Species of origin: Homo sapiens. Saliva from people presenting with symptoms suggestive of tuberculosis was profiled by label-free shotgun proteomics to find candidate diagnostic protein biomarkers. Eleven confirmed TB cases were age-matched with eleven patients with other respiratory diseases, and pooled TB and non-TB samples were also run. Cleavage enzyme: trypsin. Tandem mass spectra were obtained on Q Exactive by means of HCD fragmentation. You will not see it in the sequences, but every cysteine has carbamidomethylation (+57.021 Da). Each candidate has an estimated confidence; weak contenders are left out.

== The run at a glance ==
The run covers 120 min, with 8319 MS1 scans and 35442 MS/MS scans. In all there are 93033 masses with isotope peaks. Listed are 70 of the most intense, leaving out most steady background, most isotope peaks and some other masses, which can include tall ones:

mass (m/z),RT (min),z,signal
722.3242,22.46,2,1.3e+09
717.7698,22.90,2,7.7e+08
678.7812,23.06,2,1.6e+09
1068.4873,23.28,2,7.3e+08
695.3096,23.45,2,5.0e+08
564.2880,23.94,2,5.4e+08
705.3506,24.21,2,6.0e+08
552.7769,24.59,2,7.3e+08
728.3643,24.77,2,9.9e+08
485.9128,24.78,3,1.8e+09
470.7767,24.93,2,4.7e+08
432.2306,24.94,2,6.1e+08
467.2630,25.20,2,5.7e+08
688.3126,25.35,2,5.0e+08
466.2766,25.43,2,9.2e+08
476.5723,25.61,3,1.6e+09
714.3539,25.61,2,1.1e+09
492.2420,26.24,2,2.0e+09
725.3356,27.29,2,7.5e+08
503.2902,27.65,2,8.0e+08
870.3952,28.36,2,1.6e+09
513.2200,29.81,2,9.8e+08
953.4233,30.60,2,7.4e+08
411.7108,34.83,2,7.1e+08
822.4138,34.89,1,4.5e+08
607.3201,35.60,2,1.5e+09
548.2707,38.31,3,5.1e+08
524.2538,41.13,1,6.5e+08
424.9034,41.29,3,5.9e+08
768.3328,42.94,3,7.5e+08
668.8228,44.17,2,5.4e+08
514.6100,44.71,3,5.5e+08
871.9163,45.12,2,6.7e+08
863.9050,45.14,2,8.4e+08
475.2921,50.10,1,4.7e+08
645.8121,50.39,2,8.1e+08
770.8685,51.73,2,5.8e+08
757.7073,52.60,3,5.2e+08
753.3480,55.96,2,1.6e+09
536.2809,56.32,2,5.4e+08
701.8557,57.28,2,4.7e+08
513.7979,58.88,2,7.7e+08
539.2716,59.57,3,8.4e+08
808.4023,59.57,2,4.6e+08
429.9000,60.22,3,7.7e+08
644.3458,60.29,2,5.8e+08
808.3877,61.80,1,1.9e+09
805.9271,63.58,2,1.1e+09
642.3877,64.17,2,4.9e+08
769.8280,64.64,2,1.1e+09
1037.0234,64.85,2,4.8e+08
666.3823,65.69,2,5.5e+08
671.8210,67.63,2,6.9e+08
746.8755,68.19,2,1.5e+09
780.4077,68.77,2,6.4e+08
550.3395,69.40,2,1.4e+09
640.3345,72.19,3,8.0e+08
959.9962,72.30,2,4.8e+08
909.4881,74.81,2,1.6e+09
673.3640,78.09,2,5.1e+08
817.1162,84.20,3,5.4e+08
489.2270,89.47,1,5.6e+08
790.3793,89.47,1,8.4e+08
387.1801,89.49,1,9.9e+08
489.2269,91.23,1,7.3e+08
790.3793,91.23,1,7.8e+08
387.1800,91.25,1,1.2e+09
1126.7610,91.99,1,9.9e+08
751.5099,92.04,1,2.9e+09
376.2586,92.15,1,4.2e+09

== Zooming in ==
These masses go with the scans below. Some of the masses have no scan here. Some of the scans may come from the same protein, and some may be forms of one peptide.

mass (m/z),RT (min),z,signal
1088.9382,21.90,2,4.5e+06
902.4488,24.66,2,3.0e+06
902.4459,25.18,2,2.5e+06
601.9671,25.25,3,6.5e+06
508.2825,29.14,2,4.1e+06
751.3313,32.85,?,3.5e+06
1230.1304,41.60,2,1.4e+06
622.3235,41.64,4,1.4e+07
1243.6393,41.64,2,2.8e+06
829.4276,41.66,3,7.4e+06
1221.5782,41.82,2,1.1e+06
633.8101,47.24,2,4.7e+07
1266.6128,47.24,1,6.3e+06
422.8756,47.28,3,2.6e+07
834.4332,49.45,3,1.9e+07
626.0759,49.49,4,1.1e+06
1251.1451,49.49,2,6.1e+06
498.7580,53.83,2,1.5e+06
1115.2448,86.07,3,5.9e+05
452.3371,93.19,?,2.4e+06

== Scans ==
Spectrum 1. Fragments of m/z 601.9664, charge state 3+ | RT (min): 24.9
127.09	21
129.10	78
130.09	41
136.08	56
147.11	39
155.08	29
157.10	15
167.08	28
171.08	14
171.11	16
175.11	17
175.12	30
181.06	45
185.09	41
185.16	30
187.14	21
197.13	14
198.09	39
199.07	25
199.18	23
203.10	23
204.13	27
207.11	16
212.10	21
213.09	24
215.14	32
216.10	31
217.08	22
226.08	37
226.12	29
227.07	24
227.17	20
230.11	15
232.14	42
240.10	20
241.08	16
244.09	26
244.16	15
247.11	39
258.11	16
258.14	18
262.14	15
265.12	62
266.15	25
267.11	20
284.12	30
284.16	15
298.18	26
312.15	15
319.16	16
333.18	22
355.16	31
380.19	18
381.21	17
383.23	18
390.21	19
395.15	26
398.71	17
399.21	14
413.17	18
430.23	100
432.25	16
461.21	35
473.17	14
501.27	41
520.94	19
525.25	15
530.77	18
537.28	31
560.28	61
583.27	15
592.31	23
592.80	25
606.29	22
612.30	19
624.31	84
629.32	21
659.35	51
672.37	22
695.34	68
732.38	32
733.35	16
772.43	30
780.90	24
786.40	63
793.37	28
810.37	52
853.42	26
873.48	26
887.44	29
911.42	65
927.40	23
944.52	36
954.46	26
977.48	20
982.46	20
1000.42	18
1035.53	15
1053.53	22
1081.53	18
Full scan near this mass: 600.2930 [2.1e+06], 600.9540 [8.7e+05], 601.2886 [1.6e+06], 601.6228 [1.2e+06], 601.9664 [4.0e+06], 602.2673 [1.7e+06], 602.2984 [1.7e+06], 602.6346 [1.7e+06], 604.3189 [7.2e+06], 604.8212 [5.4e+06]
Ranked matches:
* QDPPSVVVT[Formyl]SHQAPGEK	0.55
* QDPPS[Formyl]VVVTSHQAPGEK	0.20
* QDPPSVVVTS[Formyl]HQAPGEK	0.05
From: Zinc-alpha-2-glycoprotein (AZGP1, P25311), if the peptide is right
Marked peaks, assuming the first: 129.10 is y1-H2O, 130.09 is y1-NH3, 147.11 is y1, 216.10 is a2, 226.08 is b2-H2O, 226.12 is internal APG, 227.07 is b2-NH3, 244.09 is b2, 258.14 is y2-H2O, 266.15 is internal PSV-H2O, 284.12 is internal PGE, 284.16 is internal PSV, 333.18 is y3, 355.16 is internal APGE, 381.21 is internal PPSV, 383.23 is internal PSVV, 430.23 is y4, 501.27 is y5, 520.94 is y15(3+), 606.29 is b6-H2O, 612.30 is y6-NH3, 629.32 is y6, 732.38 is y14(2+), 780.90 is y15(2+), 853.42 is y8, 982.46 is y9, 1081.53 is y10

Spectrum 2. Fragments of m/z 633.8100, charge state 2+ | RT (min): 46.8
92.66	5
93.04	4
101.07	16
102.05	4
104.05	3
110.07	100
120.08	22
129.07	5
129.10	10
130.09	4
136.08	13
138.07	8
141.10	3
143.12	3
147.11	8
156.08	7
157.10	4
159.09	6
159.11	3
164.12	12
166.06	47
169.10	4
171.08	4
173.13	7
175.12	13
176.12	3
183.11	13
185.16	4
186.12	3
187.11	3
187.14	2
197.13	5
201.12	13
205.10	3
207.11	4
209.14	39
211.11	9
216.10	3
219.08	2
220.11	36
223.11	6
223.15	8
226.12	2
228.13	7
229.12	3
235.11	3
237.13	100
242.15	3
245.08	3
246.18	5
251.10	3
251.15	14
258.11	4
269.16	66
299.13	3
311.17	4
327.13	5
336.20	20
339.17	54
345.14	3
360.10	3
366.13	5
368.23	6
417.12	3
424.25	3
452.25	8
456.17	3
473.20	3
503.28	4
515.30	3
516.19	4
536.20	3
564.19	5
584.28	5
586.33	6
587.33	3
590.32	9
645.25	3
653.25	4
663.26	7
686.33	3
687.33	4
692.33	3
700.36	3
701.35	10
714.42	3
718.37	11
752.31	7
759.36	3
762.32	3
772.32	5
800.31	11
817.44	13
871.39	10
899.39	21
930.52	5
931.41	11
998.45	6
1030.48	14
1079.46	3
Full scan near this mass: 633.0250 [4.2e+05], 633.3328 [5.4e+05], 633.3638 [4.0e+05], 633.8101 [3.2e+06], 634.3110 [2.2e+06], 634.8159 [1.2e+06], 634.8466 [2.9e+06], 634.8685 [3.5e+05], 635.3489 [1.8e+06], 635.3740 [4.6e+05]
Ranked matches:
* VHVGDEDFVHL	0.99
From: Cystatin-B (CSTB, P04080)
Marked peaks: 102.05 is E immonium, 110.07 is H immonium, 120.08 is F immonium, 129.10 is internal VG-CO, 157.10 is internal VG, 209.14 is a2, 237.13 is b2, 245.08 is internal DE, 251.15 is y2-H2O, 269.16 is y2, 336.20 is b3, 360.10 is internal DED, 368.23 is y3, 417.12 is internal GDED, 515.30 is y4, 584.28 is y10(2+), 752.31 is b7, 759.36 is y6, 871.39 is a8, 899.39 is b8, 931.41 is y8, 998.45 is b9, 1030.48 is y9

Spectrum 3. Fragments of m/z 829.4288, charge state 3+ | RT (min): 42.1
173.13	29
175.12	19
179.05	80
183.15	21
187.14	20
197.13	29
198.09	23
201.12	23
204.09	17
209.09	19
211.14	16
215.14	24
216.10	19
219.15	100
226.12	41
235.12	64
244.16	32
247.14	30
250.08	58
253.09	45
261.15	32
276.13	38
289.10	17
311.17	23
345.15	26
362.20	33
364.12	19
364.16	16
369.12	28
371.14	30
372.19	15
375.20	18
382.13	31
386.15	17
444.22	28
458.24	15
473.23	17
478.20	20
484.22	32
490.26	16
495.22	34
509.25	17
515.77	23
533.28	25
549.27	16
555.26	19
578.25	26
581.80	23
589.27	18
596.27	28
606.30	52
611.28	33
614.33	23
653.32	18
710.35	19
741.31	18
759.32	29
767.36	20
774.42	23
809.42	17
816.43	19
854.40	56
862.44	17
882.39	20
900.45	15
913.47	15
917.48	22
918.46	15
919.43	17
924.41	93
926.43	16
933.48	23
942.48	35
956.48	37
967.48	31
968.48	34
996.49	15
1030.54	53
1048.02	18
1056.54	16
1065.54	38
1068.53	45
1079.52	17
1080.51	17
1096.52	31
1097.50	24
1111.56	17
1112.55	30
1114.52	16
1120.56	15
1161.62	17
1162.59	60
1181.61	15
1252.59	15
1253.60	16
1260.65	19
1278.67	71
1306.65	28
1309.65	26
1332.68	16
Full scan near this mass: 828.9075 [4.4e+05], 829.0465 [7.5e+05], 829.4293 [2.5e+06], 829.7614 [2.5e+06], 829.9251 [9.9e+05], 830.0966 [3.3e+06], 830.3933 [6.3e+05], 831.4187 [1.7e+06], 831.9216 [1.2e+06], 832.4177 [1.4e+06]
Ranked matches: no confident match

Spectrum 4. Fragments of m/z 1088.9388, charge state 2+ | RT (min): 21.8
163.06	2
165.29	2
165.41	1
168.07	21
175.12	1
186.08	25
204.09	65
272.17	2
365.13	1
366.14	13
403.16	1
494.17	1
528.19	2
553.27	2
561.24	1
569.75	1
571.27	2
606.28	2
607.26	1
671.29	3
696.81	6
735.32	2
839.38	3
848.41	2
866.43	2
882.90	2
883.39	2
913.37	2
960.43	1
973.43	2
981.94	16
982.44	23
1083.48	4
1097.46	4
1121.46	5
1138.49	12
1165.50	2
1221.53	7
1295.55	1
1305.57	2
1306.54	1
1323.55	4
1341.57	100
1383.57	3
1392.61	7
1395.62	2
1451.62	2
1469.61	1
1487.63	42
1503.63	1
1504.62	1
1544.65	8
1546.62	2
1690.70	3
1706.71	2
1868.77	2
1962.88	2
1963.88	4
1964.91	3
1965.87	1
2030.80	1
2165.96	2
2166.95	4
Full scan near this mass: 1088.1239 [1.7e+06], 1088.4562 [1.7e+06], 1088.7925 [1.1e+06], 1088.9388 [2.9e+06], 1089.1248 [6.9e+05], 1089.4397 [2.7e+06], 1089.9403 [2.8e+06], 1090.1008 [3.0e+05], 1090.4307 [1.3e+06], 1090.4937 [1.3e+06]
Ranked matches:
* FGCEIENN[Glycan:HexNAc2Hex3Fuc1]R	0.90
From: Zinc-alpha-2-glycoprotein (AZGP1, P25311)
Marked peaks: 168.07 is ox HexNAc-2H2O, 175.12 is y1, 186.08 is ox HexNAc-H2O, 204.09 is ox HexNAc, 365.13 is b3, 366.14 is ox HexHexNAc, 403.16 is internal CEI, 494.17 is b4, 528.19 is ox Hex2HexNAc, 569.75 is Y0(2+), 607.26 is b5, 671.29 is Y1(2+), 973.43 is y8-H2O, 1138.49 is Y0, 1341.57 is Y1, 1487.63 is Y1+Fuc, 1544.65 is Y2, 1690.70 is Y2+Fuc, 1706.71 is Y3, 1868.77 is Y4, 2030.80 is Y5

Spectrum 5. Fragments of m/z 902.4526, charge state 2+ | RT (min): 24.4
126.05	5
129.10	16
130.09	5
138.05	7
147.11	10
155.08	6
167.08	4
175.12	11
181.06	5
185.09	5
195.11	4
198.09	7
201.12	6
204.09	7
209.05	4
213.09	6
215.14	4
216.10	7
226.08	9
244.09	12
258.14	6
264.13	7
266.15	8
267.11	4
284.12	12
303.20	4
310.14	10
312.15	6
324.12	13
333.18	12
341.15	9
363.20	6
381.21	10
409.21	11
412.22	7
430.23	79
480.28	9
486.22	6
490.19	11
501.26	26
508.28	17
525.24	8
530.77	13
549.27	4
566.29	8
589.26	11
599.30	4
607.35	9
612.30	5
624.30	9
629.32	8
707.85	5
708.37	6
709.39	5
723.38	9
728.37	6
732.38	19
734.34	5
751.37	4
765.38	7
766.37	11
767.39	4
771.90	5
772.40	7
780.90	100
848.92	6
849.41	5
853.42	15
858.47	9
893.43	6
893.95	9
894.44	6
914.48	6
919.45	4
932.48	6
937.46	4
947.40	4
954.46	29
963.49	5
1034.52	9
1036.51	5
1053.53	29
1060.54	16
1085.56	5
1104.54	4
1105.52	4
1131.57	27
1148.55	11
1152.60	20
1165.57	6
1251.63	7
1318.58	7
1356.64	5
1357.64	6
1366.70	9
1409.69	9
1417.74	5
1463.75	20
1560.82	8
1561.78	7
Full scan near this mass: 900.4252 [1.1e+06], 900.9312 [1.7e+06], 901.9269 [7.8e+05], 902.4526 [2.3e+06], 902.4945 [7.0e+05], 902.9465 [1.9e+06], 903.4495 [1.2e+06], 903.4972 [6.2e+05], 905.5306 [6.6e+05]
Ranked matches:
* QDPPS[Formyl]VVVTSHQAPGEK	0.85
From: Zinc-alpha-2-glycoprotein (AZGP1, P25311)
Marked peaks: 129.10 is y1-H2O, 130.09 is y1-NH3, 147.11 is y1, 155.08 is internal PG, 185.09 is internal DP-CO, 195.11 is internal PP, 201.12 is internal VT, 213.09 is internal DP, 216.10 is a2, 226.08 is b2-H2O, 244.09 is b2, 258.14 is y2-H2O, 284.12 is internal PGE, 310.14 is internal DPP, 312.15 is internal PS[Formyl]V, 324.12 is b3-NH3, 333.18 is y3, 341.15 is b3, 409.21 is internal PPS[Formyl]V, 412.22 is y4-H2O, 430.23 is y4, 501.26 is y5, 508.28 is internal PPS[Formyl]VV, 607.35 is internal PPS[Formyl]VVV, 612.30 is y6-NH3, 629.32 is y6, 723.38 is y14-H2O(2+), 732.38 is y14(2+), 734.34 is b7-NH3, 751.37 is b7, 766.37 is y7, 771.90 is y15-H2O(2+), 772.40 is y15-NH3(2+), 780.90 is y15(2+), 853.42 is y8, 893.43 is p-H2O(2+), 954.46 is y9, 1036.51 is y10-NH3, 1053.53 is y10, 1152.60 is y11, 1356.64 is b13-H2O, 1357.64 is b13-NH3, 1366.70 is y13, 1463.75 is y14, 1560.82 is y15

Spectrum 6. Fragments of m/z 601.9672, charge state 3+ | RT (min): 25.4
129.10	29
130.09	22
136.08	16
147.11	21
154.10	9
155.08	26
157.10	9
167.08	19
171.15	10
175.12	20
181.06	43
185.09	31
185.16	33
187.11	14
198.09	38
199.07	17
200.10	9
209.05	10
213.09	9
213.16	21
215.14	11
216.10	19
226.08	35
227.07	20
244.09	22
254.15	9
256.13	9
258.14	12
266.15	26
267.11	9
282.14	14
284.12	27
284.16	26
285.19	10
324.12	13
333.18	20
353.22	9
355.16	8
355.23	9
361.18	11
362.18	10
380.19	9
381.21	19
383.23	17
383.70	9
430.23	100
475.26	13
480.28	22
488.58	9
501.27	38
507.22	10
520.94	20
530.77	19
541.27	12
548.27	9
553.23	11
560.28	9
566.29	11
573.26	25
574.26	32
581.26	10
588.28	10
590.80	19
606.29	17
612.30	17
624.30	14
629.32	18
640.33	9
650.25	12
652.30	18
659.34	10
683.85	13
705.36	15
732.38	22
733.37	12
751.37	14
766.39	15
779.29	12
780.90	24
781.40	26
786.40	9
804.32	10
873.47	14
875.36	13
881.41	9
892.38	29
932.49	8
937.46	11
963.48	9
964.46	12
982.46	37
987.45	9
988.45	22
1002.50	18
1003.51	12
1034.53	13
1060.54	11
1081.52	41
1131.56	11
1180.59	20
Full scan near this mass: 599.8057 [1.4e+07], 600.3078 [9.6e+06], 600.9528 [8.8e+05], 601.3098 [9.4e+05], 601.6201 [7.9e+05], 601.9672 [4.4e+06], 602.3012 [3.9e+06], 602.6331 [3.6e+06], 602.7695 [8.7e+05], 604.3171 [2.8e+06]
Same neutral mass as scan 5, in a different charge state. A modification may sit on another residue here, which would move the fragments between the two sites. Shared peaks include scan 5's y1, y3, y4, y5, y6, y7, y14(2+) and y15(2+).
Ranked matches:
* QDPPSVVVTS[Formyl]HQAPGEK	0.90
From: Zinc-alpha-2-glycoprotein (AZGP1, P25311)
Marked peaks: 129.10 is y1-H2O, 130.09 is y1-NH3, 147.11 is y1, 216.10 is a2, 226.08 is b2-H2O, 227.07 is b2-NH3, 244.09 is b2, 258.14 is y2-H2O, 266.15 is internal PSV-H2O, 282.14 is internal PPS, 284.12 is internal PGE, 284.16 is internal PSV, 324.12 is b3-NH3, 333.18 is y3, 355.16 is internal APGE, 381.21 is internal PPSV, 383.23 is internal PSVV, 383.70 is y7(2+), 430.23 is y4, 480.28 is internal PPSVV, 488.58 is y14(3+), 501.27 is y5, 507.22 is b5-H2O, 520.94 is y15(3+), 541.27 is y10(2+), 590.80 is y11(2+), 606.29 is b6-H2O, 612.30 is y6-NH3, 629.32 is y6, 640.33 is y12(2+), 683.85 is y13(2+), 705.36 is b7-H2O, 732.38 is y14(2+), 766.39 is y7, 780.90 is y15(2+), 781.40 is y15(2+) 13C, 881.41 is y8, 982.46 is y9, 1081.52 is y10, 1180.59 is y11

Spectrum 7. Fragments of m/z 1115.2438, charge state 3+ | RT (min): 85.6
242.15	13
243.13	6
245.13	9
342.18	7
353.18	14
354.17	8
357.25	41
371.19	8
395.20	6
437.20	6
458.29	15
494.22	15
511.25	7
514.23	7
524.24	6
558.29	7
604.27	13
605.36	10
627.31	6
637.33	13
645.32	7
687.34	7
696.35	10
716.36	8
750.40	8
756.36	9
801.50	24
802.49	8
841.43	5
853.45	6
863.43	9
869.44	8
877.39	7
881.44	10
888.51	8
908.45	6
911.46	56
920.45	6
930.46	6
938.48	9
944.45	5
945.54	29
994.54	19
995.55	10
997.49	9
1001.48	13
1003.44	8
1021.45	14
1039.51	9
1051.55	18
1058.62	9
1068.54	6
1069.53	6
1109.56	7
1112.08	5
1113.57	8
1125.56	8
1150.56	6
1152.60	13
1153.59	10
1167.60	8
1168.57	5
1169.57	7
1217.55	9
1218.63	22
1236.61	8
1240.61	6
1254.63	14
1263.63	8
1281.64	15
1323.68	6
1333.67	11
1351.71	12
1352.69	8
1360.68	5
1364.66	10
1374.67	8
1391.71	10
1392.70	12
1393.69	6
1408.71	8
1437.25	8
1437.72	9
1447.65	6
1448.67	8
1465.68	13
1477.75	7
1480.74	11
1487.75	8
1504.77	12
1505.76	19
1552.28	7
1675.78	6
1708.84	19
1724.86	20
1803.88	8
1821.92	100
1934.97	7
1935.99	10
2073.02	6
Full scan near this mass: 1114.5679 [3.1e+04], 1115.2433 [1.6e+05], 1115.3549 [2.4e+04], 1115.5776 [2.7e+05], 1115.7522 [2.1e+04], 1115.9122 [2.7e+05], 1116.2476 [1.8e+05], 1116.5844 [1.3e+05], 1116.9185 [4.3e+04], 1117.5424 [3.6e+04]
Ranked matches:
* QIETGPFLEAVSHLPPFFDCLGSPVFTPIK	0.90
From: Glycolipid transfer protein (GLTP, Q9NZD2)
Marked peaks: 242.15 is b2, 243.13 is internal IE, 245.13 is internal PF, 342.18 is internal PPF, 353.18 is b3-H2O, 354.17 is b3-NH3, 357.25 is y3, 371.19 is b3, 395.20 is internal AVSH, 458.29 is y4, 511.25 is b5-H2O, 558.29 is internal PFLEA, 604.27 is internal PPFFD, 605.36 is y5, 696.35 is b13-H2O(2+), 756.36 is b7-NH3, 801.50 is y7, 869.44 is b8-NH3, 888.51 is y8, 911.46 is y16(2+), 945.54 is y9, 997.49 is b9-H2O, 1058.62 is y10, 1068.54 is b10-H2O, 1069.53 is b10-NH3, 1109.56 is p-NH3(3+), 1167.60 is b11-H2O, 1168.57 is b11-NH3, 1169.57 is b11-NH3 13C, 1218.63 is y11, 1254.63 is b12-H2O, 1333.67 is y12, 1391.71 is b13-H2O, 1392.70 is b13-H2O 13C, 1480.74 is y13, 1504.77 is b14-H2O, 1505.76 is b14-NH3, 1724.86 is y15, 1803.88 is y16-H2O, 1821.92 is y16, 1934.97 is y17, 1935.99 is y17 13C

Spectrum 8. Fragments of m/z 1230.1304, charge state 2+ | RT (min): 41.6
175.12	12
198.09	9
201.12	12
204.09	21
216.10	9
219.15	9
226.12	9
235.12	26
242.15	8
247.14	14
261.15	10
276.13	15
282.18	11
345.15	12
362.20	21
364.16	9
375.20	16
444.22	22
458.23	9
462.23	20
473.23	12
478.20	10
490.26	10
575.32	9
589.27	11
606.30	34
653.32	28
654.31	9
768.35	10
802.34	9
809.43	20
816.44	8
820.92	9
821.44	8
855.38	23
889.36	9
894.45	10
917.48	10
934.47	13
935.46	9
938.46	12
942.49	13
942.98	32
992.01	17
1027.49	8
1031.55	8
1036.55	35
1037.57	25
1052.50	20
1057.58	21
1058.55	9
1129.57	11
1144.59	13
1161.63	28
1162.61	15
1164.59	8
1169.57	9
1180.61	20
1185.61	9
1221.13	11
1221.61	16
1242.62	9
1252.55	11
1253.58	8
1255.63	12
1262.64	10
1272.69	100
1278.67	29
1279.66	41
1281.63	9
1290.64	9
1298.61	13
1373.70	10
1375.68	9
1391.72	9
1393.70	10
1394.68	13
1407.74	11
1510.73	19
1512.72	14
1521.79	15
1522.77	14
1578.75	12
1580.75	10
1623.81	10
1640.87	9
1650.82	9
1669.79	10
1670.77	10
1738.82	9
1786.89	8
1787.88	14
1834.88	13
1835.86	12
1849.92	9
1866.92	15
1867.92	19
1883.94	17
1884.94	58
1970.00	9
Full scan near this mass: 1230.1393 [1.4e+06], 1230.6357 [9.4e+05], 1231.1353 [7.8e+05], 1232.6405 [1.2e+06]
Ranked matches:
* VFQSLPHENKPLTLSN[Deamidated]YQTNK	0.98
From: Cystatin-B (CSTB, P04080)
Marked peaks: 219.15 is a2, 247.14 is b2, 261.15 is y2, 362.20 is y3, 364.16 is internal PHE, 375.20 is b3, 444.22 is b4-H2O, 462.23 is b4, 473.23 is y4-NH3, 478.20 is internal PHEN, 490.26 is y4, 575.32 is b5, 606.30 is internal PHENK, 653.32 is y5, 768.35 is y6, 809.43 is b7, 855.38 is y7, 894.45 is y15(2+), 934.47 is y16-NH3(2+), 938.46 is b8, 942.98 is y16(2+), 1052.50 is b9, 1162.61 is b10-H2O, 1164.59 is y10-H2O, 1180.61 is b10, 1221.13 is p-H2O(2+), 1221.61 is p-NH3(2+), 1262.64 is y11-NH3, 1279.66 is y11, 1373.70 is b12-NH3, 1407.74 is y12, 1521.79 is y13, 1650.82 is y14, 1787.88 is y15, 1866.92 is y16-H2O, 1867.92 is y16-NH3, 1884.94 is y16, 1970.00 is b17

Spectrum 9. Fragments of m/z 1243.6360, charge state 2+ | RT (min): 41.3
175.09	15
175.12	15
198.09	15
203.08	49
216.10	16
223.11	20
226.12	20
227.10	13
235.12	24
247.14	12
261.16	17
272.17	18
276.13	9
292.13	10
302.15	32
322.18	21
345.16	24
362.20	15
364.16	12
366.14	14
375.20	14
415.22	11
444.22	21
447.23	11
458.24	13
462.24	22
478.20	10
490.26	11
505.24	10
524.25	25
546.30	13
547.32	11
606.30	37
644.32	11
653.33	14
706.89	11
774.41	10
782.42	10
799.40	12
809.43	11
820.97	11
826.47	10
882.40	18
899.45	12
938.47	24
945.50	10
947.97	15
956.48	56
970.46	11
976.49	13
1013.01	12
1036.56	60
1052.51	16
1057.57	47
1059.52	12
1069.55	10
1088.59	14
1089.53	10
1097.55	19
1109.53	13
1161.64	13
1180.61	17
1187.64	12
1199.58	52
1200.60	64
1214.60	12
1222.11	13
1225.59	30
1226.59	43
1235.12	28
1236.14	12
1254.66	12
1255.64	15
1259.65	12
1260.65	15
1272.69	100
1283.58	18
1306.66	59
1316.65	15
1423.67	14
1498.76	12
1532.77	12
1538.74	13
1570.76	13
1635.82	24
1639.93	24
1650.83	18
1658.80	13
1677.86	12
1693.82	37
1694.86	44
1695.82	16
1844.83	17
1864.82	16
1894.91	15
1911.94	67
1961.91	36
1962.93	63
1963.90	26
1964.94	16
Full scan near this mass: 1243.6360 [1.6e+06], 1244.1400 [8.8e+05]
Against scan 8, the neutral mass is about 27.01 Da heavier. The peaks in common include scan 8's b7, b8, b9, b10, y2, y3, y4 and y5. Shifted by that mass, divided by the ion's charge: scan 8's y7 to 882.40, y11 to 1306.66, y14 to 1677.86, y16 to 1911.94, y16(2+) to 956.48.
Ranked matches:
* VFQSLPHENKPLTLS[Formyl]NYQTNK	0.85
From: Cystatin-B (CSTB, P04080)
Marked peaks: 247.14 is b2, 261.16 is y2, 362.20 is y3, 364.16 is internal PHE, 375.20 is b3, 444.22 is b4-H2O, 462.24 is b4, 490.26 is y4, 606.30 is internal PHENK, 653.33 is y5, 809.43 is b7, 882.40 is y7, 899.45 is y15-NH3(2+), 938.47 is b8, 947.97 is y16-NH3(2+), 956.48 is y16(2+), 1013.01 is y17(2+), 1052.51 is b9, 1180.61 is b10, 1235.12 is p-NH3(2+), 1259.65 is b11-H2O, 1260.65 is b11-NH3, 1306.66 is y11, 1677.86 is y14, 1894.91 is y16-NH3, 1911.94 is y16

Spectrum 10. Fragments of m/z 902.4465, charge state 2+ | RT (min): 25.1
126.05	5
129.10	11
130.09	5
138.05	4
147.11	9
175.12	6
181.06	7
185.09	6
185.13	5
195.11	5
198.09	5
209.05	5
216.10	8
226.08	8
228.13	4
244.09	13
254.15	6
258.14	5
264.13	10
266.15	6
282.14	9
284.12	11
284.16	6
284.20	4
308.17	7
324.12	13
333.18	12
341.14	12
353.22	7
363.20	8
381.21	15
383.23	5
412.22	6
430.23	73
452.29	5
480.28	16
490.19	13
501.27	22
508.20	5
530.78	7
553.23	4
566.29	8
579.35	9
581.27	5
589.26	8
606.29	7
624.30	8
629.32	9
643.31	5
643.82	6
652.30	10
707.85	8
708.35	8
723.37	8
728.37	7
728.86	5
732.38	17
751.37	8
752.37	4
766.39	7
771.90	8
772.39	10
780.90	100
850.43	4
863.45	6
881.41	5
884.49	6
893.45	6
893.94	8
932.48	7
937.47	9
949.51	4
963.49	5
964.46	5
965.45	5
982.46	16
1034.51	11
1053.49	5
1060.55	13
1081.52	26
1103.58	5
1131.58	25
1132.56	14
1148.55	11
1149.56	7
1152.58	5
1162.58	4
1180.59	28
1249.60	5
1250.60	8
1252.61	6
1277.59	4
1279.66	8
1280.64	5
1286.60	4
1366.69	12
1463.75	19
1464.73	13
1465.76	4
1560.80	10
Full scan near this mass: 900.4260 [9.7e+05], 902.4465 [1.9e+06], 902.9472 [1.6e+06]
Same neutral mass as scan 6, in a different charge state and at about the same time. The peaks in common include that scan's y6, y7, y8, y9, y10, y11, y14(2+) and y15(2+).
Ranked matches:
* QDPPSVVVTS[Formyl]HQAPGEK	0.85
* QDPPSVVVT[Formyl]SHQAPGEK	0.05
From: Zinc-alpha-2-glycoprotein (AZGP1, P25311)
Marked peaks, assuming the first: 129.10 is y1-H2O, 130.09 is y1-NH3, 147.11 is y1, 185.09 is internal PS, 195.11 is internal PP, 216.10 is a2, 226.08 is b2-H2O, 244.09 is b2, 258.14 is y2-H2O, 264.13 is internal PPS-H2O, 266.15 is internal PSV-H2O, 282.14 is internal PPS, 284.12 is internal PGE, 284.16 is internal PSV, 324.12 is b3-NH3, 333.18 is y3, 341.14 is b3, 381.21 is internal PPSV, 383.23 is internal PSVV, 412.22 is y4-H2O, 430.23 is y4, 480.28 is internal PPSVV, 501.27 is y5, 508.20 is b5-NH3, 579.35 is internal PPSVVV, 606.29 is b6-H2O, 624.30 is b6, 629.32 is y6, 643.31 is b12-H2O(2+), 723.37 is b7, 732.38 is y14(2+), 766.39 is y7, 771.90 is y15-H2O(2+), 772.39 is y15-NH3(2+), 780.90 is y15(2+), 881.41 is y8, 893.45 is p-H2O(2+), 893.94 is p-NH3(2+), 964.46 is y9-H2O, 982.46 is y9, 1081.52 is y10, 1162.58 is y11-H2O, 1180.59 is y11, 1279.66 is y12, 1286.60 is b12-NH3, 1366.69 is y13, 1463.75 is y14, 1560.80 is y15

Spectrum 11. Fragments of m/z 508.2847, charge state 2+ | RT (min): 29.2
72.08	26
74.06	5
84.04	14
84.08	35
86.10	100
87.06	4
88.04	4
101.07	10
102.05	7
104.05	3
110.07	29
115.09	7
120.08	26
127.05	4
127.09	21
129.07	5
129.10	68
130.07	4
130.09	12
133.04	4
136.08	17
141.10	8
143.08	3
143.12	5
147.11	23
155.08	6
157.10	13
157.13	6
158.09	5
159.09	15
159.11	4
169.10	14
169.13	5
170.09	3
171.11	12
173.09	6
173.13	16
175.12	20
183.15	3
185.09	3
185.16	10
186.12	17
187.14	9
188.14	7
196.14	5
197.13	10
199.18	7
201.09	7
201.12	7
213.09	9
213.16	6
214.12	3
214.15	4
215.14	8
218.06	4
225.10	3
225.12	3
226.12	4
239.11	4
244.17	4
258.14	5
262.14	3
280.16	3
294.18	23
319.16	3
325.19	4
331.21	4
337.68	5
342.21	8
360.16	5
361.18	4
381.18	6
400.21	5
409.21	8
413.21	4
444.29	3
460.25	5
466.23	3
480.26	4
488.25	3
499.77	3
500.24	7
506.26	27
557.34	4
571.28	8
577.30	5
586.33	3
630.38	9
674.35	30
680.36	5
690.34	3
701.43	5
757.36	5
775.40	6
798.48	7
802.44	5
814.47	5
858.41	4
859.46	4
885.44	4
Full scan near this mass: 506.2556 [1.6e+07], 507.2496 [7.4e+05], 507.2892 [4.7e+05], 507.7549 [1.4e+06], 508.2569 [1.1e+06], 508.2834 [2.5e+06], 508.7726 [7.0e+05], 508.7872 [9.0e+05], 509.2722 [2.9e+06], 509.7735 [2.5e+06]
Ranked matches:
* [Carbamyl]-IGKPAPDFK	0.60
* IGK[Carbamyl]PAPDFK	0.30
From: Peroxiredoxin-2 (PRDX2, P32119)
Marked peaks, assuming the first: 84.08 is K-NH3 immonium, 86.10 is L/I immonium, 88.04 is D immonium, 120.08 is F immonium, 129.10 is a1, 130.09 is y1-NH3, 147.11 is y1, 157.10 is b1, 186.12 is a2, 214.12 is b2, 294.18 is y2, 325.19 is b3-NH3, 337.68 is y6(2+), 342.21 is b3, 360.16 is internal PDF, 381.18 is internal PAPD, 488.25 is y4-H2O, 499.77 is p-NH3(2+), 506.26 is y4, 577.30 is y5, 674.35 is y6, 802.44 is y7, 859.46 is y8

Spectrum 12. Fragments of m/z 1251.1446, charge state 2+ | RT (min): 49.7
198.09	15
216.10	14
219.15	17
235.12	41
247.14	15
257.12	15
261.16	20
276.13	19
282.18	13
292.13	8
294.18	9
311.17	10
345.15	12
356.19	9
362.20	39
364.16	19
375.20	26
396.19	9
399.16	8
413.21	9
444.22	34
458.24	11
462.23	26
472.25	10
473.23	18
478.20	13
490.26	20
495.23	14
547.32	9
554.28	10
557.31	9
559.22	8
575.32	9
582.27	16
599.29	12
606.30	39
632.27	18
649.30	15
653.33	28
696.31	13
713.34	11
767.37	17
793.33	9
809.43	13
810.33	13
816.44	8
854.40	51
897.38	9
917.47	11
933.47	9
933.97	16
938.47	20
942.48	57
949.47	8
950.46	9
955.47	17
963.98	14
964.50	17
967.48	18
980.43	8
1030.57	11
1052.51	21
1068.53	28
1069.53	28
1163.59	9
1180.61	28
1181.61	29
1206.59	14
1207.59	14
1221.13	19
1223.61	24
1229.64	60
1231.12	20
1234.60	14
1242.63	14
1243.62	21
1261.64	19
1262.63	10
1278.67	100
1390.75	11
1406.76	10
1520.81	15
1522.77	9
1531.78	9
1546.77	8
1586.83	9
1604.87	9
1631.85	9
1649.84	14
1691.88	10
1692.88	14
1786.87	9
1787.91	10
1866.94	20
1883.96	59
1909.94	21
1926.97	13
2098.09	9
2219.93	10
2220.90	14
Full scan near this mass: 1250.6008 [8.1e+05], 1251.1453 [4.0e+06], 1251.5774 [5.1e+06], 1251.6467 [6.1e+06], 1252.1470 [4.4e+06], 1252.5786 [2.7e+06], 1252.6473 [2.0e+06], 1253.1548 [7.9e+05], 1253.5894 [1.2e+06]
Relative to scan 9, this peptide measures about 15.02 Da heavier. Recurring here: that scan's b4, b7, b8, b9, y2, y3, y4 and y5. Shifted by that mass, divided by the ion's charge: that scan's y16 to 1926.97, y16(2+) to 963.98.
Ranked matches:
* VFQSLPHENK[Carbamyl]PLTLSNYQTNK	0.90
From: Cystatin-B (CSTB, P04080)
Marked peaks: 198.09 is internal QS-H2O, 216.10 is internal QS, 219.15 is a2, 235.12 is internal PH, 247.14 is b2, 261.16 is y2, 276.13 is internal FQ, 292.13 is internal YQ, 362.20 is y3, 364.16 is internal PHE, 375.20 is b3, 444.22 is b4-H2O, 462.23 is b4, 472.25 is y4-H2O, 473.23 is y4-NH3, 478.20 is internal PHEN, 490.26 is y4, 547.32 is a5, 557.31 is b5-H2O, 575.32 is b5, 649.30 is internal PHENK[Carbamyl], 653.33 is y5, 767.37 is y6, 809.43 is b7, 854.40 is y7, 938.47 is b8, 949.47 is y8-H2O, 950.46 is y8-NH3, 955.47 is y16-NH3(2+), 963.98 is y16(2+), 967.48 is y8, 1052.51 is b9, 1068.53 is y9, 1069.53 is y9 13C, 1163.59 is y10-H2O, 1181.61 is y10, 1206.59 is b10-NH3, 1207.59 is b10-NH3 13C, 1223.61 is b10, 1242.63 is p-NH3(2+), 1261.64 is y11-NH3, 1278.67 is y11, 1546.77 is y13-NH3, 1909.94 is y16-NH3, 1926.97 is y16

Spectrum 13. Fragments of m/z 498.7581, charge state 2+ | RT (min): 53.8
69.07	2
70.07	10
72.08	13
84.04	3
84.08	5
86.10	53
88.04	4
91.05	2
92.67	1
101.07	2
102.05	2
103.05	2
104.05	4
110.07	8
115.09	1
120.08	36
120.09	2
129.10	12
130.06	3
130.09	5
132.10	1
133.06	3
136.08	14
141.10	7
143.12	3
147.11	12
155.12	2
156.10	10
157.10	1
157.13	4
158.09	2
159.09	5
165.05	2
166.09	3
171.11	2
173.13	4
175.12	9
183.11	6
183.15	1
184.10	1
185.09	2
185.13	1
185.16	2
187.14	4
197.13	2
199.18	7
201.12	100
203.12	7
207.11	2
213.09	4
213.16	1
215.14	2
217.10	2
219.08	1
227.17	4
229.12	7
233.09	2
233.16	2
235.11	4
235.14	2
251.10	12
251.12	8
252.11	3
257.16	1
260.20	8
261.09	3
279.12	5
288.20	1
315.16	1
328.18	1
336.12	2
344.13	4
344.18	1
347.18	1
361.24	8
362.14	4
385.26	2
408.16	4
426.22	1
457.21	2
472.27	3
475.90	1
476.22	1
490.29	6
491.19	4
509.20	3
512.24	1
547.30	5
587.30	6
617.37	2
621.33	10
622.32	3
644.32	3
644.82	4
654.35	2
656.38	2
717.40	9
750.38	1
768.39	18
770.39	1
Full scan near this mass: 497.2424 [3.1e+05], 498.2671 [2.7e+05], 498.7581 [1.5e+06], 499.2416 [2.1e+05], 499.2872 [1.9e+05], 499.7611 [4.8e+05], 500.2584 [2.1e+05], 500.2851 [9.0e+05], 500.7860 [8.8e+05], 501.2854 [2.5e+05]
Ranked matches:
* DIFMETLK	0.99
From: Zinc-alpha-2-glycoprotein (AZGP1, P25311)
Marked peaks: 84.04 is E-H2O immonium, 84.08 is K-NH3 immonium, 86.10 is L/I immonium, 88.04 is a1, 102.05 is E immonium, 104.05 is M immonium, 120.08 is F immonium, 129.10 is y1-H2O, 130.09 is y1-NH3, 147.11 is y1, 187.14 is internal TL-CO, 197.13 is internal TL-H2O, 201.12 is a2, 215.14 is internal TL, 229.12 is b2, 233.09 is internal ME-CO, 260.20 is y2, 261.09 is internal ME, 344.13 is internal MET-H2O, 361.24 is y3, 362.14 is internal MET, 408.16 is internal FME, 472.27 is y4-H2O, 490.29 is y4, 509.20 is internal FMET, 621.33 is y5, 750.38 is y6-H2O, 768.39 is y6

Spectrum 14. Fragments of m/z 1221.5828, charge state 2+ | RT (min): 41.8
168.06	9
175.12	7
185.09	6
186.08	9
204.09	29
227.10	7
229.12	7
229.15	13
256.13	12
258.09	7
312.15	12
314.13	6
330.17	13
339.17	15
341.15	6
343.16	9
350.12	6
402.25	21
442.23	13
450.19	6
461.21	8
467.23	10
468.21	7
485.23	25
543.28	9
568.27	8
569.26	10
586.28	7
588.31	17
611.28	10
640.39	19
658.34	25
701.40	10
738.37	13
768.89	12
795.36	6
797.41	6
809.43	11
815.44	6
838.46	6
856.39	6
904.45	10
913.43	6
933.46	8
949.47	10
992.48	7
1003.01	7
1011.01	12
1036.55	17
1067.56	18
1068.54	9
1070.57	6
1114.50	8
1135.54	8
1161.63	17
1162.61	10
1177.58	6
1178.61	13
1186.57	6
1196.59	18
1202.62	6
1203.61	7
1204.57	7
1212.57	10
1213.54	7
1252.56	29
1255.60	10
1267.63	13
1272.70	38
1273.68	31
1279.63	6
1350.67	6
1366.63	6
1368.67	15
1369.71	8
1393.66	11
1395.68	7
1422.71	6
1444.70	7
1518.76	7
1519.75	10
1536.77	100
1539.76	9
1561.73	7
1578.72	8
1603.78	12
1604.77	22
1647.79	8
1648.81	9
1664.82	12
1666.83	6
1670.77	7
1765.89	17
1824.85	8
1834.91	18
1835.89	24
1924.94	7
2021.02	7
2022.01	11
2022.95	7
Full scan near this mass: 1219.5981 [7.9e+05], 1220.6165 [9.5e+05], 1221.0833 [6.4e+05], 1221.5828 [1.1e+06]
Ranked matches:
* MCGAPSATQPATAETQHIADQVR at M+2	0.90
From: Cystatin-B (CSTB, P04080)
Marked peaks: 175.12 is y1, 256.13 is internal APS, 343.16 is internal DQV, 402.25 is y3, 485.23 is internal PSATQ, 588.31 is y5, 701.40 is y6, 768.89 is y14(2+), 838.46 is y7, 949.47 is y8-NH3, 1011.01 is y19(2+), 1067.56 is y9, 1178.61 is y10-H2O, 1196.59 is y10, 1267.63 is y11, 1350.67 is y12-H2O, 1368.67 is y12, 1422.71 is y13-NH3, 1518.76 is y14-H2O, 1519.75 is y14-NH3, 1536.77 is y14, 1647.79 is y15-NH3, 1664.82 is y15, 1765.89 is y16, 2021.02 is y19, 2022.01 is y19 13C

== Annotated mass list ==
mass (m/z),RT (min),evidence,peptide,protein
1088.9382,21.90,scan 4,FGCEIENN[Glycan:HexNAc2Hex3Fuc1]R,AZGP1
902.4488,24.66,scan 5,QDPPS[Formyl]VVVTSHQAPGEK,AZGP1
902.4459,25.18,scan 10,QDPPSVVVTS[Formyl]HQAPGEK (site uncertain),AZGP1
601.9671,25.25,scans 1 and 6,QDPPSVVVTS[Formyl]HQAPGEK,AZGP1
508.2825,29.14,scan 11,[Carbamyl]-IGKPAPDFK (site uncertain),PRDX2
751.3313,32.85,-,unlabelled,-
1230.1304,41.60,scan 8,VFQSLPHENKPLTLSN[Deamidated]YQTNK,CSTB
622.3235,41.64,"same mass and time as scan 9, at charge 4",VFQSLPHENKPLTLS[Formyl]NYQTNK,CSTB
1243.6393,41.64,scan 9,VFQSLPHENKPLTLS[Formyl]NYQTNK,CSTB
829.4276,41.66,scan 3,unlabelled,-
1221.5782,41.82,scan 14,MCGAPSATQPATAETQHIADQVR at M+2,CSTB
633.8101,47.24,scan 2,VHVGDEDFVHL,CSTB
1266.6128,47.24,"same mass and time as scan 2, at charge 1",VHVGDEDFVHL,CSTB
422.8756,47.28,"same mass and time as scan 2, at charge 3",VHVGDEDFVHL,CSTB
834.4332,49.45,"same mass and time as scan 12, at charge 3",VFQSLPHENK[Carbamyl]PLTLSNYQTNK,CSTB
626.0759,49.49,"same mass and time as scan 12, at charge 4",VFQSLPHENK[Carbamyl]PLTLSNYQTNK,CSTB
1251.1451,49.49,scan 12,VFQSLPHENK[Carbamyl]PLTLSNYQTNK,CSTB
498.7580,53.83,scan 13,DIFMETLK,AZGP1
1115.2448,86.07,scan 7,QIETGPFLEAVSHLPPFFDCLGSPVFTPIK,GLTP
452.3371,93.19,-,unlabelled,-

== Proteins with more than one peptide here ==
- Scans 2, 8, 9, 12 and 14: 3 peptides of Cystatin-B (CSTB, P04080). These scans cover residues 2-24, 57-67 and 69-89 of its 98 residues.
- Scans 4, 5, 6, 10 and 13: 3 peptides of Zinc-alpha-2-glycoprotein (AZGP1, P25311). These scans cover residues 95-102, 121-129 and 204-220 of its 298 residues. Scan 1 may belong here too.